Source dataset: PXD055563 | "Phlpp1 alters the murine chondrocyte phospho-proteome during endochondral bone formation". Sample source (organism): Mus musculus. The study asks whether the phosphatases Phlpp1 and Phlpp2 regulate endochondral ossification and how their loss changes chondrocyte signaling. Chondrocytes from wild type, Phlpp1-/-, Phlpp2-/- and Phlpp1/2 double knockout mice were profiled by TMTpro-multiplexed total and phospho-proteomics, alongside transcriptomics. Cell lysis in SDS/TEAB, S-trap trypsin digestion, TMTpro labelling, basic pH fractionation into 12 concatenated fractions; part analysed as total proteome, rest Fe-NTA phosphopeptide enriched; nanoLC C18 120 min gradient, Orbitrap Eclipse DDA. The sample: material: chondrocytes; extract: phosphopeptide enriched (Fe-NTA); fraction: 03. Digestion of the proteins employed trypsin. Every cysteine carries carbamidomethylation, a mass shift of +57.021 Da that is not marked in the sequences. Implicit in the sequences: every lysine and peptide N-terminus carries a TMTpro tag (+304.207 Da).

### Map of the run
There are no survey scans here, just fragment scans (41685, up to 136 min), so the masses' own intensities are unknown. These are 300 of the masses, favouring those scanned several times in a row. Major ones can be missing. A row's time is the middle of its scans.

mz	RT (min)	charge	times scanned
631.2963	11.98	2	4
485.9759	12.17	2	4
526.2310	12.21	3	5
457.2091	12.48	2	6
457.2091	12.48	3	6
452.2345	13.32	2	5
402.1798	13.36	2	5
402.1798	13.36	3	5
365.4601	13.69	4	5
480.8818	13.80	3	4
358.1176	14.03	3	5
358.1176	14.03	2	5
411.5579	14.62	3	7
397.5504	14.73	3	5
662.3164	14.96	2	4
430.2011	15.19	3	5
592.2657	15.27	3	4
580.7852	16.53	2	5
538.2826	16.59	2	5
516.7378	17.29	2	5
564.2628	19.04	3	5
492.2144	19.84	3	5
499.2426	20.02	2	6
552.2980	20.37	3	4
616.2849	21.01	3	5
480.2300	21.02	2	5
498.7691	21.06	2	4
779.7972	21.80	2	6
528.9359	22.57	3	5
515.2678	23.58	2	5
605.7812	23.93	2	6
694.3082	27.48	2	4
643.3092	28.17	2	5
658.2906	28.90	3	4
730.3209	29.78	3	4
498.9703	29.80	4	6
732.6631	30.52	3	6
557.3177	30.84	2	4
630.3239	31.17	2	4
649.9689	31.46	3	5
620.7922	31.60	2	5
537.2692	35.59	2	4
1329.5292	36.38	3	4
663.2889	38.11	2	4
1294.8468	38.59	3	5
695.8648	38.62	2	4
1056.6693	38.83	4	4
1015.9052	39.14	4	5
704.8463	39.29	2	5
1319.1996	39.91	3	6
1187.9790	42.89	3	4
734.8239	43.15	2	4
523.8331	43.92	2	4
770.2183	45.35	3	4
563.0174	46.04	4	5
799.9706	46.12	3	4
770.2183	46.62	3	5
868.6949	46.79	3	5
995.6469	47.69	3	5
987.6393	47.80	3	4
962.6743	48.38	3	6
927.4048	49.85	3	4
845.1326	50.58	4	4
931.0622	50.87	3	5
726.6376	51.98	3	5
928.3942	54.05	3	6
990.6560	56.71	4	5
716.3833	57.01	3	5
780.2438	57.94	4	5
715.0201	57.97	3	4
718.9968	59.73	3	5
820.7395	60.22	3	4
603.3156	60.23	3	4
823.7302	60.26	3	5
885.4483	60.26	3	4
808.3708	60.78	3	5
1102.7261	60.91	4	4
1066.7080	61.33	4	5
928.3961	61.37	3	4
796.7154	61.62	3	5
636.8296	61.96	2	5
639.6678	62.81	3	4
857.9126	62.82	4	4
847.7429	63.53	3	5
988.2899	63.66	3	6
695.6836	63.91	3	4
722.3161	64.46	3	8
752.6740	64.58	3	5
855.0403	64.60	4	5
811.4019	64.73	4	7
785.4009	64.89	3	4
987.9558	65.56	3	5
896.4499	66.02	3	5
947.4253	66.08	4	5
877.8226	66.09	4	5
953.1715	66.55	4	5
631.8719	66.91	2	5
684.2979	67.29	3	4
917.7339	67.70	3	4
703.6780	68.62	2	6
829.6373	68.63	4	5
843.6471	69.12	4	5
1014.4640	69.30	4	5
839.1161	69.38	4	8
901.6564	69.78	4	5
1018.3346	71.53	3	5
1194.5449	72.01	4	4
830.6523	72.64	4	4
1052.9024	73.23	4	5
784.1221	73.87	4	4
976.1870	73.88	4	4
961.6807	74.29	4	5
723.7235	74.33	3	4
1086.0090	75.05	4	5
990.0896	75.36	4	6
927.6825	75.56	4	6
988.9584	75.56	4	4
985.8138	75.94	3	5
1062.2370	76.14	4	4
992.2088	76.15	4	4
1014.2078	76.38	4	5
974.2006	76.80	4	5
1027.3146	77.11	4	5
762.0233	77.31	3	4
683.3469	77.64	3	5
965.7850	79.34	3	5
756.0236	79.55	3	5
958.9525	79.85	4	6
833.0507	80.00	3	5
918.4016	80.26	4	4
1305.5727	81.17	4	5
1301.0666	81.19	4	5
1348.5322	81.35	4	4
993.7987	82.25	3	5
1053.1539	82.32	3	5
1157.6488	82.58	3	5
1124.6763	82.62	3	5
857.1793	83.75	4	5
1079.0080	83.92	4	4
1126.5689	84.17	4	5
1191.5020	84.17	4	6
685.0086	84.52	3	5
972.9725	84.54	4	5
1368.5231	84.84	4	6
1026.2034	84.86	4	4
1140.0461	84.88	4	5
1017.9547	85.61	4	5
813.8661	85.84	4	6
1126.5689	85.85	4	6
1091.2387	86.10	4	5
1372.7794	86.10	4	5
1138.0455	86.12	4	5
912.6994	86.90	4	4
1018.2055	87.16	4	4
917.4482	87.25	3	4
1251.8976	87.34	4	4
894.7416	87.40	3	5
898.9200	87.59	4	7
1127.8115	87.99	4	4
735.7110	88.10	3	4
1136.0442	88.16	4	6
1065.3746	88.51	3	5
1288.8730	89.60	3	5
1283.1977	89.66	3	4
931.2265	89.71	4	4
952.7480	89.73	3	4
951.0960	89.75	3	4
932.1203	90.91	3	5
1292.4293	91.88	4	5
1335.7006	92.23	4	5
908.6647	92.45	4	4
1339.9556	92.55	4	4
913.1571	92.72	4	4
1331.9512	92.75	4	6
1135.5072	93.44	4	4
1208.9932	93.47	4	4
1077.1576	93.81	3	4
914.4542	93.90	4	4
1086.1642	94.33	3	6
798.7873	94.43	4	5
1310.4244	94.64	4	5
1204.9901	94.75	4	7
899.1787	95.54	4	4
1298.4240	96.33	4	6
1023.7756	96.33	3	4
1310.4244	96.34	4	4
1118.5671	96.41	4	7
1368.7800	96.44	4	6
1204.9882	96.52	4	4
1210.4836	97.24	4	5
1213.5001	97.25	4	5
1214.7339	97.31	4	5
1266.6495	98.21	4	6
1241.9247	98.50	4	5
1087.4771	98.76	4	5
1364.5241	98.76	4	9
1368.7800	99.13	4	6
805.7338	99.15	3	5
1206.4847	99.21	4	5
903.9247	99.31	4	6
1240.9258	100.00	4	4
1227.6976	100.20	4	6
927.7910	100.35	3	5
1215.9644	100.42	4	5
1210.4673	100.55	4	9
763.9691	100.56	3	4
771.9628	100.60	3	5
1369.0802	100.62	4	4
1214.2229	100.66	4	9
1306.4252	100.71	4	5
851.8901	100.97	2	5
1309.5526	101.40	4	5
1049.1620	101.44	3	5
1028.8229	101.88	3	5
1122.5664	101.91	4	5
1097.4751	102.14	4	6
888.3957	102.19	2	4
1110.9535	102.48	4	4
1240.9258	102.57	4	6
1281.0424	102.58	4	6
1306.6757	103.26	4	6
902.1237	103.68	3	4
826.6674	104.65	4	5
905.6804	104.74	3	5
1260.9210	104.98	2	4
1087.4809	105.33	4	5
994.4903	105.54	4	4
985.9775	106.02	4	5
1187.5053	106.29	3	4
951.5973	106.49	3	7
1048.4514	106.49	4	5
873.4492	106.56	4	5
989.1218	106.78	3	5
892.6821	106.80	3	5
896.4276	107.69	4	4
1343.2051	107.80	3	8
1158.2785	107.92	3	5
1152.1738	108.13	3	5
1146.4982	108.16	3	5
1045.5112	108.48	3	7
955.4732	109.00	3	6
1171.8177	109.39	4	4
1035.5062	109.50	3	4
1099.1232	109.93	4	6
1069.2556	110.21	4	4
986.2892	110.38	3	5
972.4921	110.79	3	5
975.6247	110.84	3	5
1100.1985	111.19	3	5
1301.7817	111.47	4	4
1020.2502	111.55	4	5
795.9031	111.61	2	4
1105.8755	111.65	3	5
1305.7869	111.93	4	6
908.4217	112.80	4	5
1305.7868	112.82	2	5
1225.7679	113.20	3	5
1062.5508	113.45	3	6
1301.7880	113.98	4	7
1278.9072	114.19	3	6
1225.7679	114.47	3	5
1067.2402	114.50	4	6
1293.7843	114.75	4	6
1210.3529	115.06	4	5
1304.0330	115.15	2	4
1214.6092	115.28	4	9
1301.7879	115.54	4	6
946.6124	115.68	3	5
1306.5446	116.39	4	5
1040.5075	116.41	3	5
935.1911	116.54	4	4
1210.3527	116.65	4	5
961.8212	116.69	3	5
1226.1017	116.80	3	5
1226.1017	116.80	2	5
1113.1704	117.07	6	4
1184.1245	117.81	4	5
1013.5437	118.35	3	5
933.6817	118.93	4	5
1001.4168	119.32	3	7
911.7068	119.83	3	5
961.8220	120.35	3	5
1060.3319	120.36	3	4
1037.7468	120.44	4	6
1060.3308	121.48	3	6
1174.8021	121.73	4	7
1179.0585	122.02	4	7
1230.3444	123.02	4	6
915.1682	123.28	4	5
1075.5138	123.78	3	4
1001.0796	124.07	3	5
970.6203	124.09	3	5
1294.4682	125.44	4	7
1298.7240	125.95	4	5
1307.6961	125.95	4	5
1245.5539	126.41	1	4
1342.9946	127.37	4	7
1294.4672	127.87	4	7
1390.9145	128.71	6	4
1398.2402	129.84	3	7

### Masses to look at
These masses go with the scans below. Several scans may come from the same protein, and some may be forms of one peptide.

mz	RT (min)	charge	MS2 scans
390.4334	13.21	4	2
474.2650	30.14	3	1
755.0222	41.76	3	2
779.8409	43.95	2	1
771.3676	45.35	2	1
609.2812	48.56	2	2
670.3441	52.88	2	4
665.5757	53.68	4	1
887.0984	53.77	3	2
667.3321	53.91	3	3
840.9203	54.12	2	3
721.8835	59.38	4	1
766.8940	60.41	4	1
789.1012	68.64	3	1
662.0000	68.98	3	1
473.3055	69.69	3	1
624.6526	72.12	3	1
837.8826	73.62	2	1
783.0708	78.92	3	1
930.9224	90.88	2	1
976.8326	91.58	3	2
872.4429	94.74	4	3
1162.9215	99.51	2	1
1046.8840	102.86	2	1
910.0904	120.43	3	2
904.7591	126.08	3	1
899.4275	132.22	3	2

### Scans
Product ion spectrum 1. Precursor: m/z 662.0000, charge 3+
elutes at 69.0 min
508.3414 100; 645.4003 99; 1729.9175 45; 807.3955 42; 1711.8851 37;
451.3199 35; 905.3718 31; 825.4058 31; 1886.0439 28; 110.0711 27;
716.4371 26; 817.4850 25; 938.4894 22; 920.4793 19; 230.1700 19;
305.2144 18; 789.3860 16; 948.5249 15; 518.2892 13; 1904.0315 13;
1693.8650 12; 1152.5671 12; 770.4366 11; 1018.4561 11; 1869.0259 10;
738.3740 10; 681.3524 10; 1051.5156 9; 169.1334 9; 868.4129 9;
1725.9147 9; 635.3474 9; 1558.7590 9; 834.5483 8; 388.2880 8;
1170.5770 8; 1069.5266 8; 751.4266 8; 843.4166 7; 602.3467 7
Matched peaks:
y1 +K	451.32
y2 +G	508.34
y3 +H	645.40
y4 +A	716.44
y5 +T	817.49
y6 +M	948.52
b3-H3PO4	518.29
b4-H3PO4	681.35
b5-H3PO4	738.37
b6-H3PO4	825.41
b6-H2O	905.37
b7-H3PO4	938.49
b7-H2O	1018.46
b8-H3PO4	1069.53
b9-H3PO4	1170.58
imm(H)	110.07
tag ion	305.21
Hits: {"GSS(+79.97)YGSLMTAHGK": "55%", "GS(+79.97)SYGSLMTAHGK": "40%"}
The peaks do not settle the modification site.
From: Atrial natriuretic peptide receptor 2 (Npr2, Q6VVW5)

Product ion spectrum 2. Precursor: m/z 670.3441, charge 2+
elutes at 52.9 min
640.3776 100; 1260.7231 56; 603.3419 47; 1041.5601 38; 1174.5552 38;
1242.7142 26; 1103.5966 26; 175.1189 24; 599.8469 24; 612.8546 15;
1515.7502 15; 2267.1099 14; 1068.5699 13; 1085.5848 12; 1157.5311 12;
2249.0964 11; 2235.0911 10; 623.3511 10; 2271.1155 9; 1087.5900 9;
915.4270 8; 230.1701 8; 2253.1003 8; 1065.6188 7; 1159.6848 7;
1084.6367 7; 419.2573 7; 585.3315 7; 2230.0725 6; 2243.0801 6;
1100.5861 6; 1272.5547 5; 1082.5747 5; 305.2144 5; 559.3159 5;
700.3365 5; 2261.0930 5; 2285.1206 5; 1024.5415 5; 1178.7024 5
Matched peaks: -
Hits: unassigned

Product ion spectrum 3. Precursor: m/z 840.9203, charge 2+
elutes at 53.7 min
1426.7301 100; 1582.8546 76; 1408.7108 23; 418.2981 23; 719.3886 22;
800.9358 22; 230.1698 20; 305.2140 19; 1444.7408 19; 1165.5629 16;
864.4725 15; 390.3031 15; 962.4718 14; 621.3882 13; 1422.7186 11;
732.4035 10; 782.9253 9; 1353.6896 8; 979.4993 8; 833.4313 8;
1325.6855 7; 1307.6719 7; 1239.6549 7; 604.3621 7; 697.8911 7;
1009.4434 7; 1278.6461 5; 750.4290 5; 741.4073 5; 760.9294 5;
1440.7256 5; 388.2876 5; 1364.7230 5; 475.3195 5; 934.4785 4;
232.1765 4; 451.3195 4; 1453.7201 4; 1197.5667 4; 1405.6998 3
Matched peaks:
b1 +I	418.30
b2 +G	475.32
b3 +E	604.36
b4 +D	719.39
b5 +N	833.43
b6 +E	962.47
b7^2 +K	697.89
b8^2 +S	741.41
y3-H3PO4	621.39
y4-H3PO4	750.43
y5-H3PO4	864.47
y6-H3PO4	979.50
y8-H3PO4	1165.56
b8-H2O^2	732.40
a1	390.30
a6	934.48
tag ion	305.21
Hits: {"IGEDNEKST(+79.97)": "70%", "IGEDNEKS(+79.97)T": "30%"}
The peaks do not settle the modification site.
From: Phosphatidylcholine:ceramide cholinephosphotransferase 2 (Sgms2, Q9D4B1)

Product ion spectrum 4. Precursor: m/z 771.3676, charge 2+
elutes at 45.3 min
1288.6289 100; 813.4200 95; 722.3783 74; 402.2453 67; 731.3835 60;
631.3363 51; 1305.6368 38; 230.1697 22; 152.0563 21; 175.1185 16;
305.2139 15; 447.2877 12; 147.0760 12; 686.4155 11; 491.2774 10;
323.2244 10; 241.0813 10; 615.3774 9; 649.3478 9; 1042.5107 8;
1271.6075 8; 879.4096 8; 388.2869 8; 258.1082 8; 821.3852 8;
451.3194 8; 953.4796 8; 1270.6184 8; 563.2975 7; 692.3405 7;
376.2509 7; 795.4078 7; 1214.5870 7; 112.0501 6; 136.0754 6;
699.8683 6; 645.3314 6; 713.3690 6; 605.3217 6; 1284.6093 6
Matched peaks:
y1 +R	175.12
y4 +GLG	402.25
y7 +AGD	645.33
y9 +PA	813.42
b2 +GE	491.28
y9-H2O	795.41
y11-H3PO4	953.48
b4-H3PO4	631.34
b9-H3PO4	1042.51
precursor-H3PO4^2	722.38
tag ion	305.21
Hits: {"GEGT(+79.97)PAAGDGLGR": "90%"}
From: Solute carrier family 12 member 2 (Slc12a2, P55012)

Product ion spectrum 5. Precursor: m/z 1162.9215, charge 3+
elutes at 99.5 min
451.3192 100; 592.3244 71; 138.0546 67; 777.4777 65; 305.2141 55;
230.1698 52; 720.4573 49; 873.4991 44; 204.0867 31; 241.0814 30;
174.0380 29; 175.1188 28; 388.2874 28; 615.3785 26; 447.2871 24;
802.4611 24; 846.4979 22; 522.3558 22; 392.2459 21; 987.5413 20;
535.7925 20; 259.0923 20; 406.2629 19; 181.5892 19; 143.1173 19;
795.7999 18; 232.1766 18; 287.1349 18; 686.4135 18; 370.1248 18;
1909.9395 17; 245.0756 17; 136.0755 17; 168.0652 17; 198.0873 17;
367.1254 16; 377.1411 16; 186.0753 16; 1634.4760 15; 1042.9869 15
Matched peaks:
y1 +K	451.32
y2 +A	522.36
y4 +PT	720.46
y5 +G	777.48
b1 +S	392.25
b3 +AE	592.32
b5 +PL	802.46
b6 +A	873.50
b7 +N	987.54
tag ion	305.21
Hits: {"SAEPLANT(+79.97)VLASETEEEGNAQALGPTAK": "85%"}
From: Treacle protein (Tcof1, O08784)

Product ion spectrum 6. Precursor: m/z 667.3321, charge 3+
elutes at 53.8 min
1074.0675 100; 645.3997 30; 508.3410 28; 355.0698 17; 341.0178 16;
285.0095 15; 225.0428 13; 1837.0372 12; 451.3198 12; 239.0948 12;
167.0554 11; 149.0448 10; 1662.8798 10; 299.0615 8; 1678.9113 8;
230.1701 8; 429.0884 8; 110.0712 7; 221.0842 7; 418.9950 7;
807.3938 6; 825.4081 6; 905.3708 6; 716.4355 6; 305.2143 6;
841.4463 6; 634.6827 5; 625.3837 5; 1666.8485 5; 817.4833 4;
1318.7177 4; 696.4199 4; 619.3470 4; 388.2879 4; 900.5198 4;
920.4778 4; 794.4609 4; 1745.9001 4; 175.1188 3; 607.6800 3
Matched peaks:
y1 +K	451.32
y2 +G	508.34
y3 +H	645.40
y4 +A	716.44
y5 +T	817.48
y6-CH4SO	900.52
b6-H3PO4	825.41
b6-H2O	905.37
imm(H)	110.07
tag ion	305.21
Hits: {"GS(+79.97)SYGSLM(+15.99)TAHGK": "45%", "GSS(+79.97)YGSLM(+15.99)TAHGK": "40%", "GSSYGS(+79.97)LM(+15.99)TAHGK": "10%", "GSSY(+79.97)GSLM(+15.99)TAHGK": "5%"}
The peaks do not settle the modification site.
From: Atrial natriuretic peptide receptor 2 (Npr2, Q6VVW5)

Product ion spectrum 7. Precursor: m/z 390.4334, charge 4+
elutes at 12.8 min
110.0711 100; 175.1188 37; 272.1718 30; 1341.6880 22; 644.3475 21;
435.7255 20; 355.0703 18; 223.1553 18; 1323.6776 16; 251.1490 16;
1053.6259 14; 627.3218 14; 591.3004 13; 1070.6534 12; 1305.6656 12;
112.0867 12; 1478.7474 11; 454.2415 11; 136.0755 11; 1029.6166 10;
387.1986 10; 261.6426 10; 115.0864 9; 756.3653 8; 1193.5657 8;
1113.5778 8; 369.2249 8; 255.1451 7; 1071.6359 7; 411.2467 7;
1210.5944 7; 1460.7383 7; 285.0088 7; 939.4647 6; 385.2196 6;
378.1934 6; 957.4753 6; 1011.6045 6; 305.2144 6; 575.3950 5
Matched peaks: -
Hits: no confident match

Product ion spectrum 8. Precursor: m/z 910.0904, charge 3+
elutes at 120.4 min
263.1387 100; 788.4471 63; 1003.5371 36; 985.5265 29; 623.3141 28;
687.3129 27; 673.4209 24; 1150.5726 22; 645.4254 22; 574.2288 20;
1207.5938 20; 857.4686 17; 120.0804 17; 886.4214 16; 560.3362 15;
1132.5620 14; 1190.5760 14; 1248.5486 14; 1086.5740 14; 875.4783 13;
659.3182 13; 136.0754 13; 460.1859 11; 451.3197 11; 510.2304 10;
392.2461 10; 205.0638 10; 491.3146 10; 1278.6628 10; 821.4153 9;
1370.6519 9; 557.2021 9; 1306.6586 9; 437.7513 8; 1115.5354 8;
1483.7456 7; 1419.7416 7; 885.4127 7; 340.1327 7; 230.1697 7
Matched peaks:
y2 +PF	263.14
b1 +S	392.25
b2 +V	491.31
b5 +S(+79.97)LD	886.42
b8 +SQM(+15.99)	1248.55
b3-H3PO4	560.34
b4-H3PO4	673.42
b5-H3PO4	788.45
b6-H3PO4	875.48
b7-H3PO4	1003.54
b8-H3PO4	1150.57
b9-H3PO4	1207.59
b10-H3PO4	1370.65
b11-H3PO4	1483.75
M(+15.99)G internal	205.06
PGSM(+15.99)A internal	460.19
PGSM(+15.99)AN internal	574.23
imm(F)	120.08
imm(Y)	136.08
Hits: {"SVS(+79.97)LDSQM(+15.99)GYLPTPGSM(+15.99)ANLPF": "99%"}
From: B-cell CLL/lymphoma 9-like protein (Bcl9l, Q67FY2)

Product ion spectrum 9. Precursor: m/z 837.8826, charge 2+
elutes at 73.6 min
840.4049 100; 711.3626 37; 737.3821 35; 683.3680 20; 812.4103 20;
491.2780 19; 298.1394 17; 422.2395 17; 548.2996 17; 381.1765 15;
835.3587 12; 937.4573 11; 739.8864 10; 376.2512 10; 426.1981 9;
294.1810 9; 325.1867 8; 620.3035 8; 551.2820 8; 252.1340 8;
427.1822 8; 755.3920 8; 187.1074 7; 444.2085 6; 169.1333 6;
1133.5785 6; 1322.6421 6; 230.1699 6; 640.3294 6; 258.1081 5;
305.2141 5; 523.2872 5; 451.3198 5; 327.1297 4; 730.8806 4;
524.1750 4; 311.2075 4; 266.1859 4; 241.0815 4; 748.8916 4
Matched peaks:
y7	835.36
b1 +A	376.25
b2 +D	491.28
b3 +G	548.30
b4 +Y	711.36
b5 +E	840.40
b6 +P	937.46
b8 +PV	1133.58
y2-H3PO4	187.11
y4-H3PO4	444.21
y4-H2O	524.18
y6-H3PO4	640.33
y7-H3PO4	737.38
a4	683.37
a5	812.41
QE internal	258.11
PPV internal	294.18
PVQ internal	325.19
PPVQ internal	422.24
PPVQE internal	551.28
tag ion	305.21
Hits: {"ADGYEPPVQES(+79.97)V": "99%"}
From: Small ribosomal subunit protein eS1 (Rps3a, P97351)

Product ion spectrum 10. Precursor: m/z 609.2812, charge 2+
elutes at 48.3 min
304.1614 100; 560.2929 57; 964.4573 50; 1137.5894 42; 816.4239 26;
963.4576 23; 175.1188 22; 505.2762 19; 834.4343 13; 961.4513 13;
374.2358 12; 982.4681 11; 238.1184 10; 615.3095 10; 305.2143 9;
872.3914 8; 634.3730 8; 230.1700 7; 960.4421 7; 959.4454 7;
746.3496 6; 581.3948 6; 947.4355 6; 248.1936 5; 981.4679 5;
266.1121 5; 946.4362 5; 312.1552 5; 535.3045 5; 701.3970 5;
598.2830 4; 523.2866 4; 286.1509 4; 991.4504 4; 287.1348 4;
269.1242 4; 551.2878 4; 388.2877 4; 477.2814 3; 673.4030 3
Matched peaks:
y1 +R	175.12
y2 +E	304.16
y5 +PVD	615.31
y6 +M	746.35
y2-H2O	286.15
y2-NH3	287.13
y5-NH3	598.28
b2-H3PO4	505.28
b4-H3PO4	701.40
b5-H3PO4	816.42
precursor-H3PO4^2	560.29
PVD internal	312.16
tag ion	305.21
Hits: {"S(+79.97)MPVDER": "99%"}
From: GTP-binding protein RAD (Rrad, O88667)

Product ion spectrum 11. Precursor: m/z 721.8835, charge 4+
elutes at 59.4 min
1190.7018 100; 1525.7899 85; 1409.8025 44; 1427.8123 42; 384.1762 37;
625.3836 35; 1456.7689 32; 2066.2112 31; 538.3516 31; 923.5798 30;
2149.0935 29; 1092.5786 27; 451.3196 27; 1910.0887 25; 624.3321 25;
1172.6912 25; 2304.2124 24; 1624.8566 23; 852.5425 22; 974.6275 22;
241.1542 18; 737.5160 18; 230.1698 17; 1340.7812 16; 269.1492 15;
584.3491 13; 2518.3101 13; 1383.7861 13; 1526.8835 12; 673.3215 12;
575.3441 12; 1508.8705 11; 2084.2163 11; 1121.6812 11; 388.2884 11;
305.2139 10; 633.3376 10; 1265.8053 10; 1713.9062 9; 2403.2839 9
Matched peaks:
y1 +K	451.32
y2 +S	538.35
y3 +S	625.38
b1 +K	737.52
b2 +D	852.54
b3 +A	923.58
b5 +PT	1121.68
b8 +S(+79.97)PA	1456.77
b11 +SVA	1713.91
b6-H3PO4	1190.70
b9-H2O	1525.79
b10-H2O	1624.86
tag ion	305.21
Hits: {"KDAPTS(+79.97)PASVASSSSTPSSK": "95%"}
From: Transducin-like enhancer protein 3 (Tle3, Q08122)

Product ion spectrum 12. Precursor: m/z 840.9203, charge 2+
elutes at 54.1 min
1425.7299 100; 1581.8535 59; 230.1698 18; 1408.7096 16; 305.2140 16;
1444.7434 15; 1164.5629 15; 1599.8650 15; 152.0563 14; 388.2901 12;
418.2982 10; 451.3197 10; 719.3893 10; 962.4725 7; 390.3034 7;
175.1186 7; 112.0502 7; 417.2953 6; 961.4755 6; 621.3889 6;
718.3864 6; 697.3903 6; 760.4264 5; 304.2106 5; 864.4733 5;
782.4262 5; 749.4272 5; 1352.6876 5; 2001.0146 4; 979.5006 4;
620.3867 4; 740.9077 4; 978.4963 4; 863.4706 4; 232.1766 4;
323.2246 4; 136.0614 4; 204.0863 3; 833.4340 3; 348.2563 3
Matched peaks:
b1 +I	418.30
b4 +GED	719.39
b5 +N	833.43
b6 +E	962.47
y3-H3PO4	621.39
y5-H3PO4	864.47
y6-H3PO4	979.50
a1	390.30
tag ion	305.21
Hits: {"IGEDNEKS(+79.97)T": "80%", "IGEDNEKST(+79.97)": "10%"}
The peaks do not settle the modification site.
From: Phosphatidylcholine:ceramide cholinephosphotransferase 2 (Sgms2, Q9D4B1)

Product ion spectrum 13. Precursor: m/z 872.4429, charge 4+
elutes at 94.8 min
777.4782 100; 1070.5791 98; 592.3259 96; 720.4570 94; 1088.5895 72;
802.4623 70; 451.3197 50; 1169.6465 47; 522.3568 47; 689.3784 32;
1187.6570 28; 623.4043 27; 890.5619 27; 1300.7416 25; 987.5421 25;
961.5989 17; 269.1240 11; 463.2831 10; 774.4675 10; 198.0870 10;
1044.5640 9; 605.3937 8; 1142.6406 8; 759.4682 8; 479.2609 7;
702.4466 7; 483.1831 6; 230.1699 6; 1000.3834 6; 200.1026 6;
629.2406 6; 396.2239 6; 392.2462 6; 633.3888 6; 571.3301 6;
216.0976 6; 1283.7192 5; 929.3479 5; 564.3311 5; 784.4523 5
The same neutral mass as scan 5, in a different charge state, but 5 min earlier. A modification may sit on another residue here, which would move the fragments between the two sites. The peaks in common include that scan's b1, b3, b5, b7, y1, y2, y4 and y5.
Matched peaks:
y1 +K	451.32
y2 +A	522.36
y3 +T	623.40
y4 +P	720.46
y5 +G	777.48
y6 +L	890.56
y7 +A	961.60
b1 +S	392.25
b2 +A	463.28
b3 +E	592.33
b4 +P	689.38
b5 +L	802.46
b7 +AN	987.54
b8 +T	1088.59
b9 +V	1187.66
b10 +L	1300.74
y3-H2O	605.39
y4-H2O	702.45
y5-H2O	759.47
b5-H2O	784.45
b8-H2O	1070.58
b9-H2O	1169.65
b10-NH3	1283.72
a3	564.33
a5	774.47
NT-H2O internal	198.09
AQ internal	200.10
NT internal	216.10
PLAN internal	396.22
Hits: {"SAEPLANTVLAS(+79.97)ETEEEGNAQALGPTAK": "70%", "SAEPLANTVLASET(+79.97)EEEGNAQALGPTAK": "30%"}
The peaks do not settle the modification site.
From: Treacle protein (Tcof1, O08784)

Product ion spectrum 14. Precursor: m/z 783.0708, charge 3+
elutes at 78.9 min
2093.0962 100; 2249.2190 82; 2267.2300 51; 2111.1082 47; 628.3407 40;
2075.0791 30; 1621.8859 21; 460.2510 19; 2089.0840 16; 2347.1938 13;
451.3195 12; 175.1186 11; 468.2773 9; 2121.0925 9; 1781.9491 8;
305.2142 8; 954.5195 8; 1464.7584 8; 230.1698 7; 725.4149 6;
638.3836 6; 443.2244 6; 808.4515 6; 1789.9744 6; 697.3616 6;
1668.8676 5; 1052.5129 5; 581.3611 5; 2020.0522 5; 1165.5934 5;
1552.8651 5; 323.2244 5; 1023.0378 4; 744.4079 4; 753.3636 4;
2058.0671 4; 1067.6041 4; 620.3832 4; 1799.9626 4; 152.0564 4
Matched peaks:
y1 +R	175.12
y4 +PST	460.25
y6 +PA	628.34
b1 +Y	468.28
b2 +L	581.36
b3 +G	638.38
b4 +S	725.41
b6 +TQ	954.52
b7 +L	1067.60
b11	1552.87
y4-NH3	443.22
y7-H3PO4	697.36
y16-H3PO4	1668.87
y17-H3PO4	1781.95
b5-H2O	808.45
b12-H3PO4	1621.89
b14-H3PO4	1789.97
precursor	2347.19
tag ion	305.21
Hits: {"YLGSTQLLSERS(+79.97)PAPSTR": "98%"}
From: Amyloid-beta A4 precursor protein-binding family A member 3 (Apba3, O88888)

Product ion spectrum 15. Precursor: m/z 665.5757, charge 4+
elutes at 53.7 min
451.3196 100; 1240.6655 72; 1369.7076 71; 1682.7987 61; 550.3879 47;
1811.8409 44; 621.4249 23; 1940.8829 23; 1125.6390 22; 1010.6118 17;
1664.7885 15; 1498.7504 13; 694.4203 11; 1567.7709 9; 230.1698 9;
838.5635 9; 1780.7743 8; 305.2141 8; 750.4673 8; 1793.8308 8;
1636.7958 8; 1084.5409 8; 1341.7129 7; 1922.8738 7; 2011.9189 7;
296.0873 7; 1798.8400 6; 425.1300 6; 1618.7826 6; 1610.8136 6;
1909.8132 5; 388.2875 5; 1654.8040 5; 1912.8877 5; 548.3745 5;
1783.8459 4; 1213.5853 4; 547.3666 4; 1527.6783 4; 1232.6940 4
Matched peaks:
y1 +K	451.32
y2 +V	550.39
y3 +A	621.42
y4 +E	750.47
b2 +TK	838.56
b4 +GD	1010.61
b5 +D	1125.64
b6 +D	1240.67
b7 +E	1369.71
b8 +E	1498.75
b10 +S(+79.97)D	1780.77
b11 +E	1909.81
b9-H3PO4	1567.77
b10-H3PO4	1682.80
b11-H3PO4	1811.84
b12-H3PO4	1940.88
b13-H3PO4	2011.92
a7	1341.71
tag ion	305.21
Hits: {"TKGDDDEES(+79.97)DEEAVK": "99%"}
From: U4/U6 small nuclear ribonucleoprotein Prp3 (Prpf3, Q922U1)

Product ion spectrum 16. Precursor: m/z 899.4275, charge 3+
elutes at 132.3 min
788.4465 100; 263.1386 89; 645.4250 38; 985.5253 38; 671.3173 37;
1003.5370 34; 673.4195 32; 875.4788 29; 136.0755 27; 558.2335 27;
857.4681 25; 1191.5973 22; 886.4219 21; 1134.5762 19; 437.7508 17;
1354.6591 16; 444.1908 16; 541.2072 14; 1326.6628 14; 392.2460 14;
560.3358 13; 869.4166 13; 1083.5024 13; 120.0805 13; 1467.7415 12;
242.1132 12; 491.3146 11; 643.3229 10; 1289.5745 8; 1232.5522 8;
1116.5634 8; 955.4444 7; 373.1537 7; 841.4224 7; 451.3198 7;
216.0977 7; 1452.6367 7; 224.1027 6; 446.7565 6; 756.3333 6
Against scan 8, this peptide measures about 31.99 Da lighter. Recurring here: scan 8's b1, b2, b5 and y2.
Matched peaks:
y2 +PF	263.14
b1 +S	392.25
b2 +V	491.31
b5 +S(+79.97)LD	886.42
b8 +SQM	1232.55
b9 +G	1289.57
b10 +Y	1452.64
b3-H3PO4	560.34
b4-H3PO4	673.42
b5-H3PO4	788.45
b6-H3PO4	875.48
b6-H2O	955.44
b7-H3PO4	1003.54
b7-H2O	1083.50
b8-H3PO4	1134.58
b9-H3PO4	1191.60
b10-H3PO4	1354.66
b11-H3PO4	1467.74
SQ internal	216.10
PGS-H2O internal	224.10
PGS internal	242.11
PGSM internal	373.15
PGSMA internal	444.19
PGSMAN internal	558.23
imm(F)	120.08
imm(Y)	136.08
Hits: {"SVS(+79.97)LDSQMGYLPTPGSMANLPF": "99%"}
From: B-cell CLL/lymphoma 9-like protein (Bcl9l, Q67FY2)

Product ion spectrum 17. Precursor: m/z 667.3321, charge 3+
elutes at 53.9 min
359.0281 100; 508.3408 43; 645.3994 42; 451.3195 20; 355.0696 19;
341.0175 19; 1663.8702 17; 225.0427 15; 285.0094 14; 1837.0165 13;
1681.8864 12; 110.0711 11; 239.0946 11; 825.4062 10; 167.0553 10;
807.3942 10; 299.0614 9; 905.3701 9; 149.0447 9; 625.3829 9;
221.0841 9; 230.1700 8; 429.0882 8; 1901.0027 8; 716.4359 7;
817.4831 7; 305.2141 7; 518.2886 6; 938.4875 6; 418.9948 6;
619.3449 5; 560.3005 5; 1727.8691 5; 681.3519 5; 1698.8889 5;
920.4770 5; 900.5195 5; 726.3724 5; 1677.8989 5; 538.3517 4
Matched peaks:
y1 +K	451.32
y2 +G	508.34
y3 +H	645.40
y4 +A	716.44
y5 +T	817.48
y6-CH4SO	900.52
b3-H3PO4	518.29
b4-H3PO4	681.35
b6-H3PO4	825.41
b6-H2O	905.37
b7-H3PO4	938.49
imm(H)	110.07
tag ion	305.21
Hits: {"GSS(+79.97)YGSLM(+15.99)TAHGK": "55%", "GS(+79.97)SYGSLM(+15.99)TAHGK": "40%"}
The peaks do not settle the modification site.
From: Atrial natriuretic peptide receptor 2 (Npr2, Q6VVW5)

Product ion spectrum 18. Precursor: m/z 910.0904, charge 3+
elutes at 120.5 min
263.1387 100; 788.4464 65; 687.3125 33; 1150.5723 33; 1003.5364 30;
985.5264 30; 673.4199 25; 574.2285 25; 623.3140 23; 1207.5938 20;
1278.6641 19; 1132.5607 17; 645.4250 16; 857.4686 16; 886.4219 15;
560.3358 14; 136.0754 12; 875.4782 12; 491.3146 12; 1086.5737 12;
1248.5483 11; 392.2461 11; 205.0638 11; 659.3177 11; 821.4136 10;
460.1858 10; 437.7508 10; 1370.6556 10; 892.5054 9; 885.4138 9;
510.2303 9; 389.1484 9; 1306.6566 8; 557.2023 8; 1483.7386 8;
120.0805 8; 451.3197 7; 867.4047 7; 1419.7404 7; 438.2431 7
Same precursor as scan 8 and at about the same time. Shared peaks include that scan's b1, b2, b5, b8 and y2.
Matched peaks:
y2 +PF	263.14
b1 +S	392.25
b2 +V	491.31
b5 +S(+79.97)LD	886.42
b8 +SQM(+15.99)	1248.55
b3-H3PO4	560.34
b4-H3PO4	673.42
b5-H3PO4	788.45
b6-H3PO4	875.48
b7-H3PO4	1003.54
b8-H3PO4	1150.57
b9-H3PO4	1207.59
b10-H3PO4	1370.66
b11-H3PO4	1483.74
M(+15.99)G internal	205.06
PGSM(+15.99) internal	389.15
PGSM(+15.99)A internal	460.19
PGSM(+15.99)AN internal	574.23
imm(F)	120.08
imm(Y)	136.08
Hits: {"SVS(+79.97)LDSQM(+15.99)GYLPTPGSM(+15.99)ANLPF": "99%"}
From: B-cell CLL/lymphoma 9-like protein (Bcl9l, Q67FY2)

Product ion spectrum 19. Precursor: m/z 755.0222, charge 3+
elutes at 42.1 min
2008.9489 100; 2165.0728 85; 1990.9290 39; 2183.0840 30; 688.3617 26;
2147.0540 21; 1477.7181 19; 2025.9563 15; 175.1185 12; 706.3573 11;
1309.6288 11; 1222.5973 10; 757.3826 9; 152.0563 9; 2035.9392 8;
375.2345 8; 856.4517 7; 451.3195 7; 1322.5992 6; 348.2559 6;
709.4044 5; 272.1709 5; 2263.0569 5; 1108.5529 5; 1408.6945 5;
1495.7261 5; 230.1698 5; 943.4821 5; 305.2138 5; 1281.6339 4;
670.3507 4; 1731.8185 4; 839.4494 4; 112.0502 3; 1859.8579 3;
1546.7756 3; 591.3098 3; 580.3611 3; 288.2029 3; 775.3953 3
Matched peaks:
y1 +R	175.12
y2 +L	288.20
y3 +S	375.23
y5 +SE	591.31
y6 +P	688.36
b7	1108.55
b8 +N	1222.60
b9 +S	1309.63
b10 +V	1408.69
y6-H2O	670.35
y7-H3PO4	757.38
y8-H3PO4	856.45
y9-H3PO4	943.48
y16-H3PO4	1731.82
b11-H3PO4	1477.72
a9	1281.63
precursor	2263.06
tag ion	305.21
Hits: {"ERESSTNNSVS(+79.97)PSESLR": "99%"}
From: Transducin-like enhancer protein 3 (Tle3, Q08122)

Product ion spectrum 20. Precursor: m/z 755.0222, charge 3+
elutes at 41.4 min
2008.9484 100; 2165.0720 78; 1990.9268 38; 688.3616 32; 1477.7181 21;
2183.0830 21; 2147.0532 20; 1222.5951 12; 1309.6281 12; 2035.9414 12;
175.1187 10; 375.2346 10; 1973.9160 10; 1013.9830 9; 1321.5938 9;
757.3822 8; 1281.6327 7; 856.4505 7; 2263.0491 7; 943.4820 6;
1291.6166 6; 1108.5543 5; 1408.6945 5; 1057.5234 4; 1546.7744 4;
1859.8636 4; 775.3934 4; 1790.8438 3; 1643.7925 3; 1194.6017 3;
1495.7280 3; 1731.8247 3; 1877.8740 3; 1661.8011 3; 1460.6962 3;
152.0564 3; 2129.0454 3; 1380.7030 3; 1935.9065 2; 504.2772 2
The same precursor as scan 19. Recurring here: that scan's b7, b8, b9, b10, y1, y3 and y6.
Matched peaks:
y1 +R	175.12
y3 +SL	375.23
y4 +E	504.28
y6 +PS	688.36
b7	1108.55
b8 +N	1222.60
b9 +S	1309.63
b10 +V	1408.69
y7-H3PO4	757.38
y8-H3PO4	856.45
y9-H3PO4	943.48
y10-H3PO4	1057.52
y16-H3PO4	1731.82
b9-H2O	1291.62
b11-H3PO4	1477.72
b13-H3PO4	1661.80
b14-H3PO4	1790.84
b15-H3PO4	1877.87
a8	1194.60
a9	1281.63
a10	1380.70
precursor	2263.05
Hits: {"ERESSTNNSVS(+79.97)PSESLR": "95%"}
From: Transducin-like enhancer protein 3 (Tle3, Q08122)

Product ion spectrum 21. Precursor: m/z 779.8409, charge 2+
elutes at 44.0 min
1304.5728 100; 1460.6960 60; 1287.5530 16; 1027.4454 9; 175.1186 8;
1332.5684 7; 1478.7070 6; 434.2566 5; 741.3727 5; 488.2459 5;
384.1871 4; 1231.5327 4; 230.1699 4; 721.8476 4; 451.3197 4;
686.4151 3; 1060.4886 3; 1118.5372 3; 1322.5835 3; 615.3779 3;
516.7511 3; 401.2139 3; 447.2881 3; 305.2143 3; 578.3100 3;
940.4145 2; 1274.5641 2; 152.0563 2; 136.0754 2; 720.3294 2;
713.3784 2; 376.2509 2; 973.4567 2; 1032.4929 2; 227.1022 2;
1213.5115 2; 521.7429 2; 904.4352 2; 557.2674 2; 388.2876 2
Matched peaks:
y1 +R	175.12
y3 +PE	401.21
y4 +S	488.25
b1 +E	434.26
b3 +SG	578.31
b4 +Y	741.37
b5 +Y	904.44
y3-NH3	384.19
y5-H3PO4	557.27
y6-H3PO4	720.33
y8-H3PO4	940.41
y9-H3PO4	1027.45
b6-H3PO4	973.46
b7-H3PO4	1060.49
a4	713.38
imm(Y)	136.08
tag ion	305.21
Hits: {"ESGYYS(+79.97)SPER": "95%"}
From: NUAK family SNF1-like kinase 1 (Nuak1, Q641K5)

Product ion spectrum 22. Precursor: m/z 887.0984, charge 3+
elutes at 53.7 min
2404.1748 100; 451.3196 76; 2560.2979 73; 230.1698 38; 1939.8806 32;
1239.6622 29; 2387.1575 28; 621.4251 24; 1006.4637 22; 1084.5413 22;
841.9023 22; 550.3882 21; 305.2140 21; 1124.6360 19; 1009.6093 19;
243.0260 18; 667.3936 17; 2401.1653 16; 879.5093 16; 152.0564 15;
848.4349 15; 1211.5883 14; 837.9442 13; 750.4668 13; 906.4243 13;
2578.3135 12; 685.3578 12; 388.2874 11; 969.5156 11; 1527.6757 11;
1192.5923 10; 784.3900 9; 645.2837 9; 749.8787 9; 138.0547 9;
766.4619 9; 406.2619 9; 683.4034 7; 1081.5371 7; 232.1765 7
The same neutral mass as scan 15, at another charge and at about the same time. Recurring here: scan 15's y1, y2, y3 and y4.
Matched peaks:
y1 +K	451.32
y2 +V	550.39
y3 +A	621.43
y4 +E	750.47
y5 +E	879.51
b1 +T	406.26
b7^2	685.36
b8^2 +E	749.88
y8-H3PO4	1192.59
b9-H3PO4^2	784.39
b10-H3PO4^2	841.90
b11-H3PO4^2	906.42
b13-H3PO4^2	1006.46
tag ion	305.21
Hits: {"TKGDDDEES(+79.97)DEEAVK": "99%"}
From: U4/U6 small nuclear ribonucleoprotein Prp3 (Prpf3, Q922U1)

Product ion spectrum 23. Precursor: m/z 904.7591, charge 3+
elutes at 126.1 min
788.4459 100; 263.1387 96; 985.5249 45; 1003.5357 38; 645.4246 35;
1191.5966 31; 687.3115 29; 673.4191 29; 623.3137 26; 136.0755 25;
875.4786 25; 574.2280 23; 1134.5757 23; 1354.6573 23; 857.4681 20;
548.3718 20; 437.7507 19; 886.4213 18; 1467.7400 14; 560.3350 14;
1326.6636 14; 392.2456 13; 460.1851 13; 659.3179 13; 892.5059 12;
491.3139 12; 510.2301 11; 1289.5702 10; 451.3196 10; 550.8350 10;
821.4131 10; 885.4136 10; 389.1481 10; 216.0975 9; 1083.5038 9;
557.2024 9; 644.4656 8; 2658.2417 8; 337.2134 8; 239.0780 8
Against scan 8, the neutral mass is about 15.99 Da lighter. The peaks in common include that scan's b1, b2, b5 and y2.
Matched peaks:
y2 +PF	263.14
b1 +S	392.25
b2 +V	491.31
b5 +S(+79.97)LD	886.42
b9	1289.57
b3-H3PO4	560.34
b4-H3PO4	673.42
b5-H3PO4	788.45
b6-H3PO4	875.48
b7-H3PO4	1003.54
b7-H2O	1083.50
b8-H3PO4	1134.58
b9-H3PO4	1191.60
b10-H3PO4	1354.66
b11-H3PO4	1467.74
SQ internal	216.10
PGSM(+15.99) internal	389.15
PGSM(+15.99)A internal	460.19
PGSM(+15.99)AN internal	574.23
imm(Y)	136.08
Hits: {"SVS(+79.97)LDSQMGYLPTPGSM(+15.99)ANLPF": "99%"}
From: B-cell CLL/lymphoma 9-like protein (Bcl9l, Q67FY2)

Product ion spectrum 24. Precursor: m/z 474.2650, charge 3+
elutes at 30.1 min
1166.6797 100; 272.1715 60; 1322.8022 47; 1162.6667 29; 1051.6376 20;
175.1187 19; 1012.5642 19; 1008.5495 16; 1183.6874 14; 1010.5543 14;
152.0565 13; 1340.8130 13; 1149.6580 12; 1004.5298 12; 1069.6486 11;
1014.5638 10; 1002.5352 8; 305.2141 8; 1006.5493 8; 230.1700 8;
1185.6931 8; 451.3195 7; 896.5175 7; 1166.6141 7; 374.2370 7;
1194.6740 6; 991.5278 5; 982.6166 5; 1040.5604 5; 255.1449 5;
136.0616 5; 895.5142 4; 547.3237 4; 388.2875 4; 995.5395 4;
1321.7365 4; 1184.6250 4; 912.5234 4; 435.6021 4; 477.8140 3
Matched peaks:
y1 +R	175.12
y2 +P	272.17
b4	982.62
y2-NH3	255.14
b5-H3PO4	1051.64
tag ion	305.21
Hits: {"TSGKS(+79.97)PR": "98%"}
From: Treacle protein (Tcof1, O08784)

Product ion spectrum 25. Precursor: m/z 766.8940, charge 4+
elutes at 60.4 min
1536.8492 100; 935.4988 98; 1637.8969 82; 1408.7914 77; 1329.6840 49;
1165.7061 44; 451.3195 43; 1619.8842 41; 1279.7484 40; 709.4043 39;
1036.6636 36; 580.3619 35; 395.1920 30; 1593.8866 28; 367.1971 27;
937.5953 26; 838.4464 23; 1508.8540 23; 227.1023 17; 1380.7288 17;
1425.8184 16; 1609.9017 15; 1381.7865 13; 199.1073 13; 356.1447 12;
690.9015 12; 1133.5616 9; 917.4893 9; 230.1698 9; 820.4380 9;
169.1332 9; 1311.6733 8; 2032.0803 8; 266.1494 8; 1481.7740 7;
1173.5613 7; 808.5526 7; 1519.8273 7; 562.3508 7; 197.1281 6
Matched peaks:
y1 +K	451.32
y2 +E	580.36
y3 +E	709.40
y4 +E	838.45
y5 +P	935.50
b2 +AK	808.55
b3 +E	937.60
b4 +V	1036.66
b5 +E	1165.71
b6 +N	1279.75
b7 +E	1408.79
b8 +Q	1536.85
b9 +T	1637.90
y2-H2O	562.35
y4-H2O	820.44
y5-H2O	917.49
y7-H3PO4	1133.56
y9-H3PO4	1329.68
b8-NH3	1519.83
b9-H2O	1619.88
b13-H3PO4	2032.08
a8	1508.85
a9	1609.90
PV-CO internal	169.13
PV internal	197.13
TP internal	199.11
EP internal	227.10
EPE internal	356.14
Hits: {"AKEVENEQTPVS(+79.97)EPEEEK": "99%"}
From: Band 4.1-like protein 2 (Epb41l2, O70318)

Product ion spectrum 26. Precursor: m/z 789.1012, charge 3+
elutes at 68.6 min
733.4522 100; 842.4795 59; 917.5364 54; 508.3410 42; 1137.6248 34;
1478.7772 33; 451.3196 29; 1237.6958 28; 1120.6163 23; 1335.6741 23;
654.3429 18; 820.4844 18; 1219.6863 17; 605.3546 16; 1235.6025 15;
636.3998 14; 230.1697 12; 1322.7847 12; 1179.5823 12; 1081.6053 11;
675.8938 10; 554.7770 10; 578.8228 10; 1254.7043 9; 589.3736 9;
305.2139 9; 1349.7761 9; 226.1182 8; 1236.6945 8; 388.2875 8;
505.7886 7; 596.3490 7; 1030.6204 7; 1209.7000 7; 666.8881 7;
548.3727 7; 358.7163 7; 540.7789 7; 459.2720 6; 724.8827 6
Matched peaks:
y1 +K	451.32
y2 +G	508.34
y3 +Q	636.40
y4 +P	733.45
y5 +S	820.48
y6 +P	917.54
y6^2	459.27
y7 +L	1030.62
b3 +RGA	589.37
b8^2	554.78
b9 +A	1179.58
b11 +GV	1335.67
b12^2 +L	724.88
y4-NH3^2	358.72
b6-H3PO4	842.48
b8-H3PO4^2	505.79
b9-H3PO4	1081.61
b11-H3PO4	1237.70
b12-H3PO4^2	675.89
PQ internal	226.12
tag ion	305.21
Hits: {"RGAPSS(+79.97)PAAGVLPSPQGK": "85%", "RGAPS(+79.97)SPAAGVLPSPQGK": "15%"}
The peaks do not settle the modification site.
From: Nucleoporin NUP188 (Nup188, Q6ZQH8)

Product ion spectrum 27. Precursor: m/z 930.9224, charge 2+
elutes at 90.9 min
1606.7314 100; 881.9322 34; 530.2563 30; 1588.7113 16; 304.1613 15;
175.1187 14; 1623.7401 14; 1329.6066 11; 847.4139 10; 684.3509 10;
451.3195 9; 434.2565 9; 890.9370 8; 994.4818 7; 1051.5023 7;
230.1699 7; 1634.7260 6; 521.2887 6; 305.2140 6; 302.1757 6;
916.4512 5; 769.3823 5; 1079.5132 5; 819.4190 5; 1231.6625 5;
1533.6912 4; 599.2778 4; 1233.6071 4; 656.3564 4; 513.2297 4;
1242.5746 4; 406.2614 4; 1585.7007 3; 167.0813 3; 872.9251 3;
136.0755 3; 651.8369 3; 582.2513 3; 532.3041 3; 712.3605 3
Matched peaks:
y1 +R	175.12
y2 +E	304.16
y4 +PE	530.26
b1 +E	434.26
b2 +S	521.29
b3 +Y	684.35
b4 +Y	847.41
b5 +F	994.48
b6 +G	1051.50
y4-NH3	513.23
y5-H3PO4	599.28
y6-H3PO4	712.36
y7-H3PO4	769.38
y8-H3PO4	916.45
y9-H3PO4	1079.51
y10-H3PO4	1242.57
y11-H3PO4	1329.61
b8-H3PO4	1233.61
a1	406.26
a3	656.36
a4	819.42
precursor-H3PO4^2	881.93
imm(Y)	136.08
tag ion	305.21
Hits: {"ESYYFGLS(+79.97)PEER": "99%"}
From: OTU domain-containing protein 4 (Otud4, B2RRE7)

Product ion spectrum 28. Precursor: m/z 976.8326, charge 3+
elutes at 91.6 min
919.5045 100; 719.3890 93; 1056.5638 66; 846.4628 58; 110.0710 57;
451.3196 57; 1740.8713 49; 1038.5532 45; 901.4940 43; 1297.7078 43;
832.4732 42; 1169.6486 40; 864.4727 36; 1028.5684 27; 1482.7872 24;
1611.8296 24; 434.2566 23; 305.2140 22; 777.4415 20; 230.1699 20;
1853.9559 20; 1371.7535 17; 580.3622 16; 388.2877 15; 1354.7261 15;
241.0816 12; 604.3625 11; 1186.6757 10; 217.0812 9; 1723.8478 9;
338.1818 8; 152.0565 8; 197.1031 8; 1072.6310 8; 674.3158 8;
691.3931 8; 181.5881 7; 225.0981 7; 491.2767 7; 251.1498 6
Matched peaks:
y1 +K	451.32
y2 +E	580.36
b1 +E	434.26
b2 +G	491.28
b3 +L	604.36
b4 +D	719.39
b5 +I	832.47
b6 +S	919.50
b7 +H	1056.56
b8 +L	1169.65
b9 +Q	1297.71
b10 +G	1354.73
b11 +Q	1482.79
b12 +E	1611.83
b13 +E	1740.87
b14 +L	1853.96
y3-NH3	691.39
y4-H3PO4	777.44
y5-H3PO4	864.47
b6-H2O	901.49
b7-H2O	1038.55
b13-NH3	1723.85
a7	1028.57
SH-CO internal	197.10
SH internal	225.10
HL internal	251.15
ISH internal	338.18
imm(H)	110.07
tag ion	305.21
Hits: {"EGLDISHLQGQEELLSS(+79.97)QEK": "90%", "EGLDISHLQGQEELLS(+79.97)SQEK": "5%"}
The peaks do not settle the modification site.
From: Solute carrier family 12 member 2 (Slc12a2, P55012)

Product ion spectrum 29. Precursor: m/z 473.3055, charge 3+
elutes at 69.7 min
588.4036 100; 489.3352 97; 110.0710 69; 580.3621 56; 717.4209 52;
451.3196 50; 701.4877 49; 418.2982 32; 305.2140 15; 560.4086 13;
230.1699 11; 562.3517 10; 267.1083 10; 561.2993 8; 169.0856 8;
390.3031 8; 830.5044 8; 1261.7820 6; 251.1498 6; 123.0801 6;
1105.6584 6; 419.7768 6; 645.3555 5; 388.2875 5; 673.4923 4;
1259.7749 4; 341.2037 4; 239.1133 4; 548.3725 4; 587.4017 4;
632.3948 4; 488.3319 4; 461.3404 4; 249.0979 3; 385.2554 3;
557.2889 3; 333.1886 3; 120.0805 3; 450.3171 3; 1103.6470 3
Matched peaks:
y1 +K	451.32
y2 +E	580.36
y3 +H	717.42
b1 +L	418.30
b2 +A	489.34
b4 +LV	701.49
b5^2 +H	419.78
y2-H2O	562.35
a1	390.30
a2	461.34
a4	673.49
HE-CO internal	239.11
HE-H2O internal	249.10
HE internal	267.11
imm(H)	110.07
tag ion	305.21
Hits: {"LALVHEK": "65%", "LALHVEK": "10%"}
The peaks leave doubt about the order of one residue pair.

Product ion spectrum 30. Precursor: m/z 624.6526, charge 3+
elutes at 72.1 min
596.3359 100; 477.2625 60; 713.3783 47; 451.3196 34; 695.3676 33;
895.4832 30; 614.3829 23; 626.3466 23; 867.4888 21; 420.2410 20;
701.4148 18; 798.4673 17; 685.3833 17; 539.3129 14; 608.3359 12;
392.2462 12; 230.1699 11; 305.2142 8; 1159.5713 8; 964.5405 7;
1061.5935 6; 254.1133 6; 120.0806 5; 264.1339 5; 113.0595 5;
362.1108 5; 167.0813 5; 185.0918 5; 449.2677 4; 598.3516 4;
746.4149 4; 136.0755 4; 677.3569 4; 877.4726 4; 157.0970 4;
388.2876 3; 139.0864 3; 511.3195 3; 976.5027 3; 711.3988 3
Matched peaks:
y1 +K	451.32
y2 +Y	614.38
y3 +S	701.41
y4 +P	798.47
y7 +PPS(+79.97)	1159.57
b1 +S	392.25
b2 +F	539.31
b3 +S	626.35
b4 +S	713.38
y5-H3PO4	867.49
y6-H3PO4	964.54
y7-H3PO4	1061.59
b3-H2O	608.34
b4-H2O	695.37
b7-H3PO4	976.50
a2	511.32
a3	598.35
a4	685.38
SP-CO internal	157.10
SP-H2O internal	167.08
SP internal	185.09
PPS(+79.97) internal	362.11
imm(F)	120.08
imm(Y)	136.08
tag ion	305.21
Hits: {"SFSSPPS(+79.97)PSYK": "99%"}
From: Uncharacterized protein C6orf132 homolog (Q91Z58)

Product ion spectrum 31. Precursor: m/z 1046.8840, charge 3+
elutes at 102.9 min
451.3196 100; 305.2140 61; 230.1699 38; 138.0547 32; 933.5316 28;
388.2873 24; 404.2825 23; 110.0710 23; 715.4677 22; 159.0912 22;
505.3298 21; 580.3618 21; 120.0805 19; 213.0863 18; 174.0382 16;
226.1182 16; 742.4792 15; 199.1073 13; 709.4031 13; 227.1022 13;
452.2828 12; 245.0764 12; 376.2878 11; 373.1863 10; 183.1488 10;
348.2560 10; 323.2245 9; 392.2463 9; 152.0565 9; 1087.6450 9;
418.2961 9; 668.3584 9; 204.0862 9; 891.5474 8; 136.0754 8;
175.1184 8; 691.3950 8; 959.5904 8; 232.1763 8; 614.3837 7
Matched peaks:
y1 +K	451.32
y2 +E	580.36
y3 +E	709.40
b1 +V	404.28
b2 +T	505.33
b4 +PL	715.47
b6 +PF	959.59
b7 +Q	1087.65
y3-H2O	691.40
a1	376.29
PFQ internal	373.19
imm(H)	110.07
imm(F)	120.08
tag ion	305.21
Hits: {"VTPLPFQPQASSHET(+79.97)LNVVEEK": "35%", "VTPLPFQPQASS(+79.97)HETLNVVEEK": "30%", "VTPLPFQPQAS(+79.97)SHETLNVVEEK": "25%"}
The peaks do not settle the modification site.
From: Band 4.1-like protein 2 (Epb41l2, O70318)

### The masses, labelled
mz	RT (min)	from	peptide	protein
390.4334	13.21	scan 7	no label	-
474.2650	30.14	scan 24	TSGKS(+79.97)PR	Tcof1
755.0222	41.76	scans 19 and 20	ERESSTNNSVS(+79.97)PSESLR	Tle3
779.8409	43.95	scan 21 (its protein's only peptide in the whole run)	ESGYYS(+79.97)SPER	Nuak1 (rests on one peptide)
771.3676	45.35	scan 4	GEGT(+79.97)PAAGDGLGR	Slc12a2
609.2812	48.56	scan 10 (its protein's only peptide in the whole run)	S(+79.97)MPVDER	Rrad (rests on one peptide)
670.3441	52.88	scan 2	no label	-
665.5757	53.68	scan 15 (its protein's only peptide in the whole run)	TKGDDDEES(+79.97)DEEAVK	Prpf3 (rests on one peptide)
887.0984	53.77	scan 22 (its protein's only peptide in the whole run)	TKGDDDEES(+79.97)DEEAVK	Prpf3 (rests on one peptide)
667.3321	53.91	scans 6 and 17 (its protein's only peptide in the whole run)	GSS(+79.97)YGSLM(+15.99)TAHGK (site uncertain)	Npr2 (rests on one peptide)
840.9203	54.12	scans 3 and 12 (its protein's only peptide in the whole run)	IGEDNEKS(+79.97)T (site uncertain)	Sgms2 (rests on one peptide)
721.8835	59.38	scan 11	KDAPTS(+79.97)PASVASSSSTPSSK	Tle3
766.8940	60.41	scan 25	AKEVENEQTPVS(+79.97)EPEEEK	Epb41l2
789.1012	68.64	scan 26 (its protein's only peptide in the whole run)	RGAPSS(+79.97)PAAGVLPSPQGK (site uncertain)	Nup188 (rests on one peptide)
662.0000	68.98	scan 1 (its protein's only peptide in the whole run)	GSS(+79.97)YGSLMTAHGK (site uncertain)	Npr2 (rests on one peptide)
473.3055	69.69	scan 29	LALVHEK (uncertain)	-
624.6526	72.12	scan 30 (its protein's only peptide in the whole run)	SFSSPPS(+79.97)PSYK	Uncharacterized protein C6orf132 homolog (Q91Z58) (rests on one peptide)
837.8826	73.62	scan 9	ADGYEPPVQES(+79.97)V	Rps3a
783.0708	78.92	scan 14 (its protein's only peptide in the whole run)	YLGSTQLLSERS(+79.97)PAPSTR	Apba3 (rests on one peptide)
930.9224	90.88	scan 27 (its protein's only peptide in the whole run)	ESYYFGLS(+79.97)PEER	Otud4 (rests on one peptide)
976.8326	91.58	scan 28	EGLDISHLQGQEELLSS(+79.97)QEK (site uncertain)	Slc12a2
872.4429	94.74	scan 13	SAEPLANTVLAS(+79.97)ETEEEGNAQALGPTAK (site uncertain)	Tcof1
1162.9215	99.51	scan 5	SAEPLANT(+79.97)VLASETEEEGNAQALGPTAK	Tcof1
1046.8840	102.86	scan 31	VTPLPFQPQASSHET(+79.97)LNVVEEK (site uncertain)	Epb41l2
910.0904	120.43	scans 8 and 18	SVS(+79.97)LDSQM(+15.99)GYLPTPGSM(+15.99)ANLPF	Bcl9l
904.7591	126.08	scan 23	SVS(+79.97)LDSQMGYLPTPGSM(+15.99)ANLPF	Bcl9l
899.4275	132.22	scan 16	SVS(+79.97)LDSQMGYLPTPGSMANLPF	Bcl9l

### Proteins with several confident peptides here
- Scans 4 and 28: 2 peptides of Solute carrier family 12 member 2 (Slc12a2, P55012). These scans cover residues 55-67 and 917-936 of its 1205 residues.
- Scans 5, 13 and 24: 2 peptides of Treacle protein (Tcof1, O08784). These scans cover residues 158-185 and 369-375 of its 1320 residues.
- Scans 11, 19 and 20: 2 peptides of Transducin-like enhancer protein 3 (Tle3, Q08122). These scans cover residues 193-209 and 281-300 of its 772 residues.
- Scans 25 and 31: 2 peptides of Band 4.1-like protein 2 (Epb41l2, O70318). These scans cover residues 27-44 and 655-676 of its 988 residues.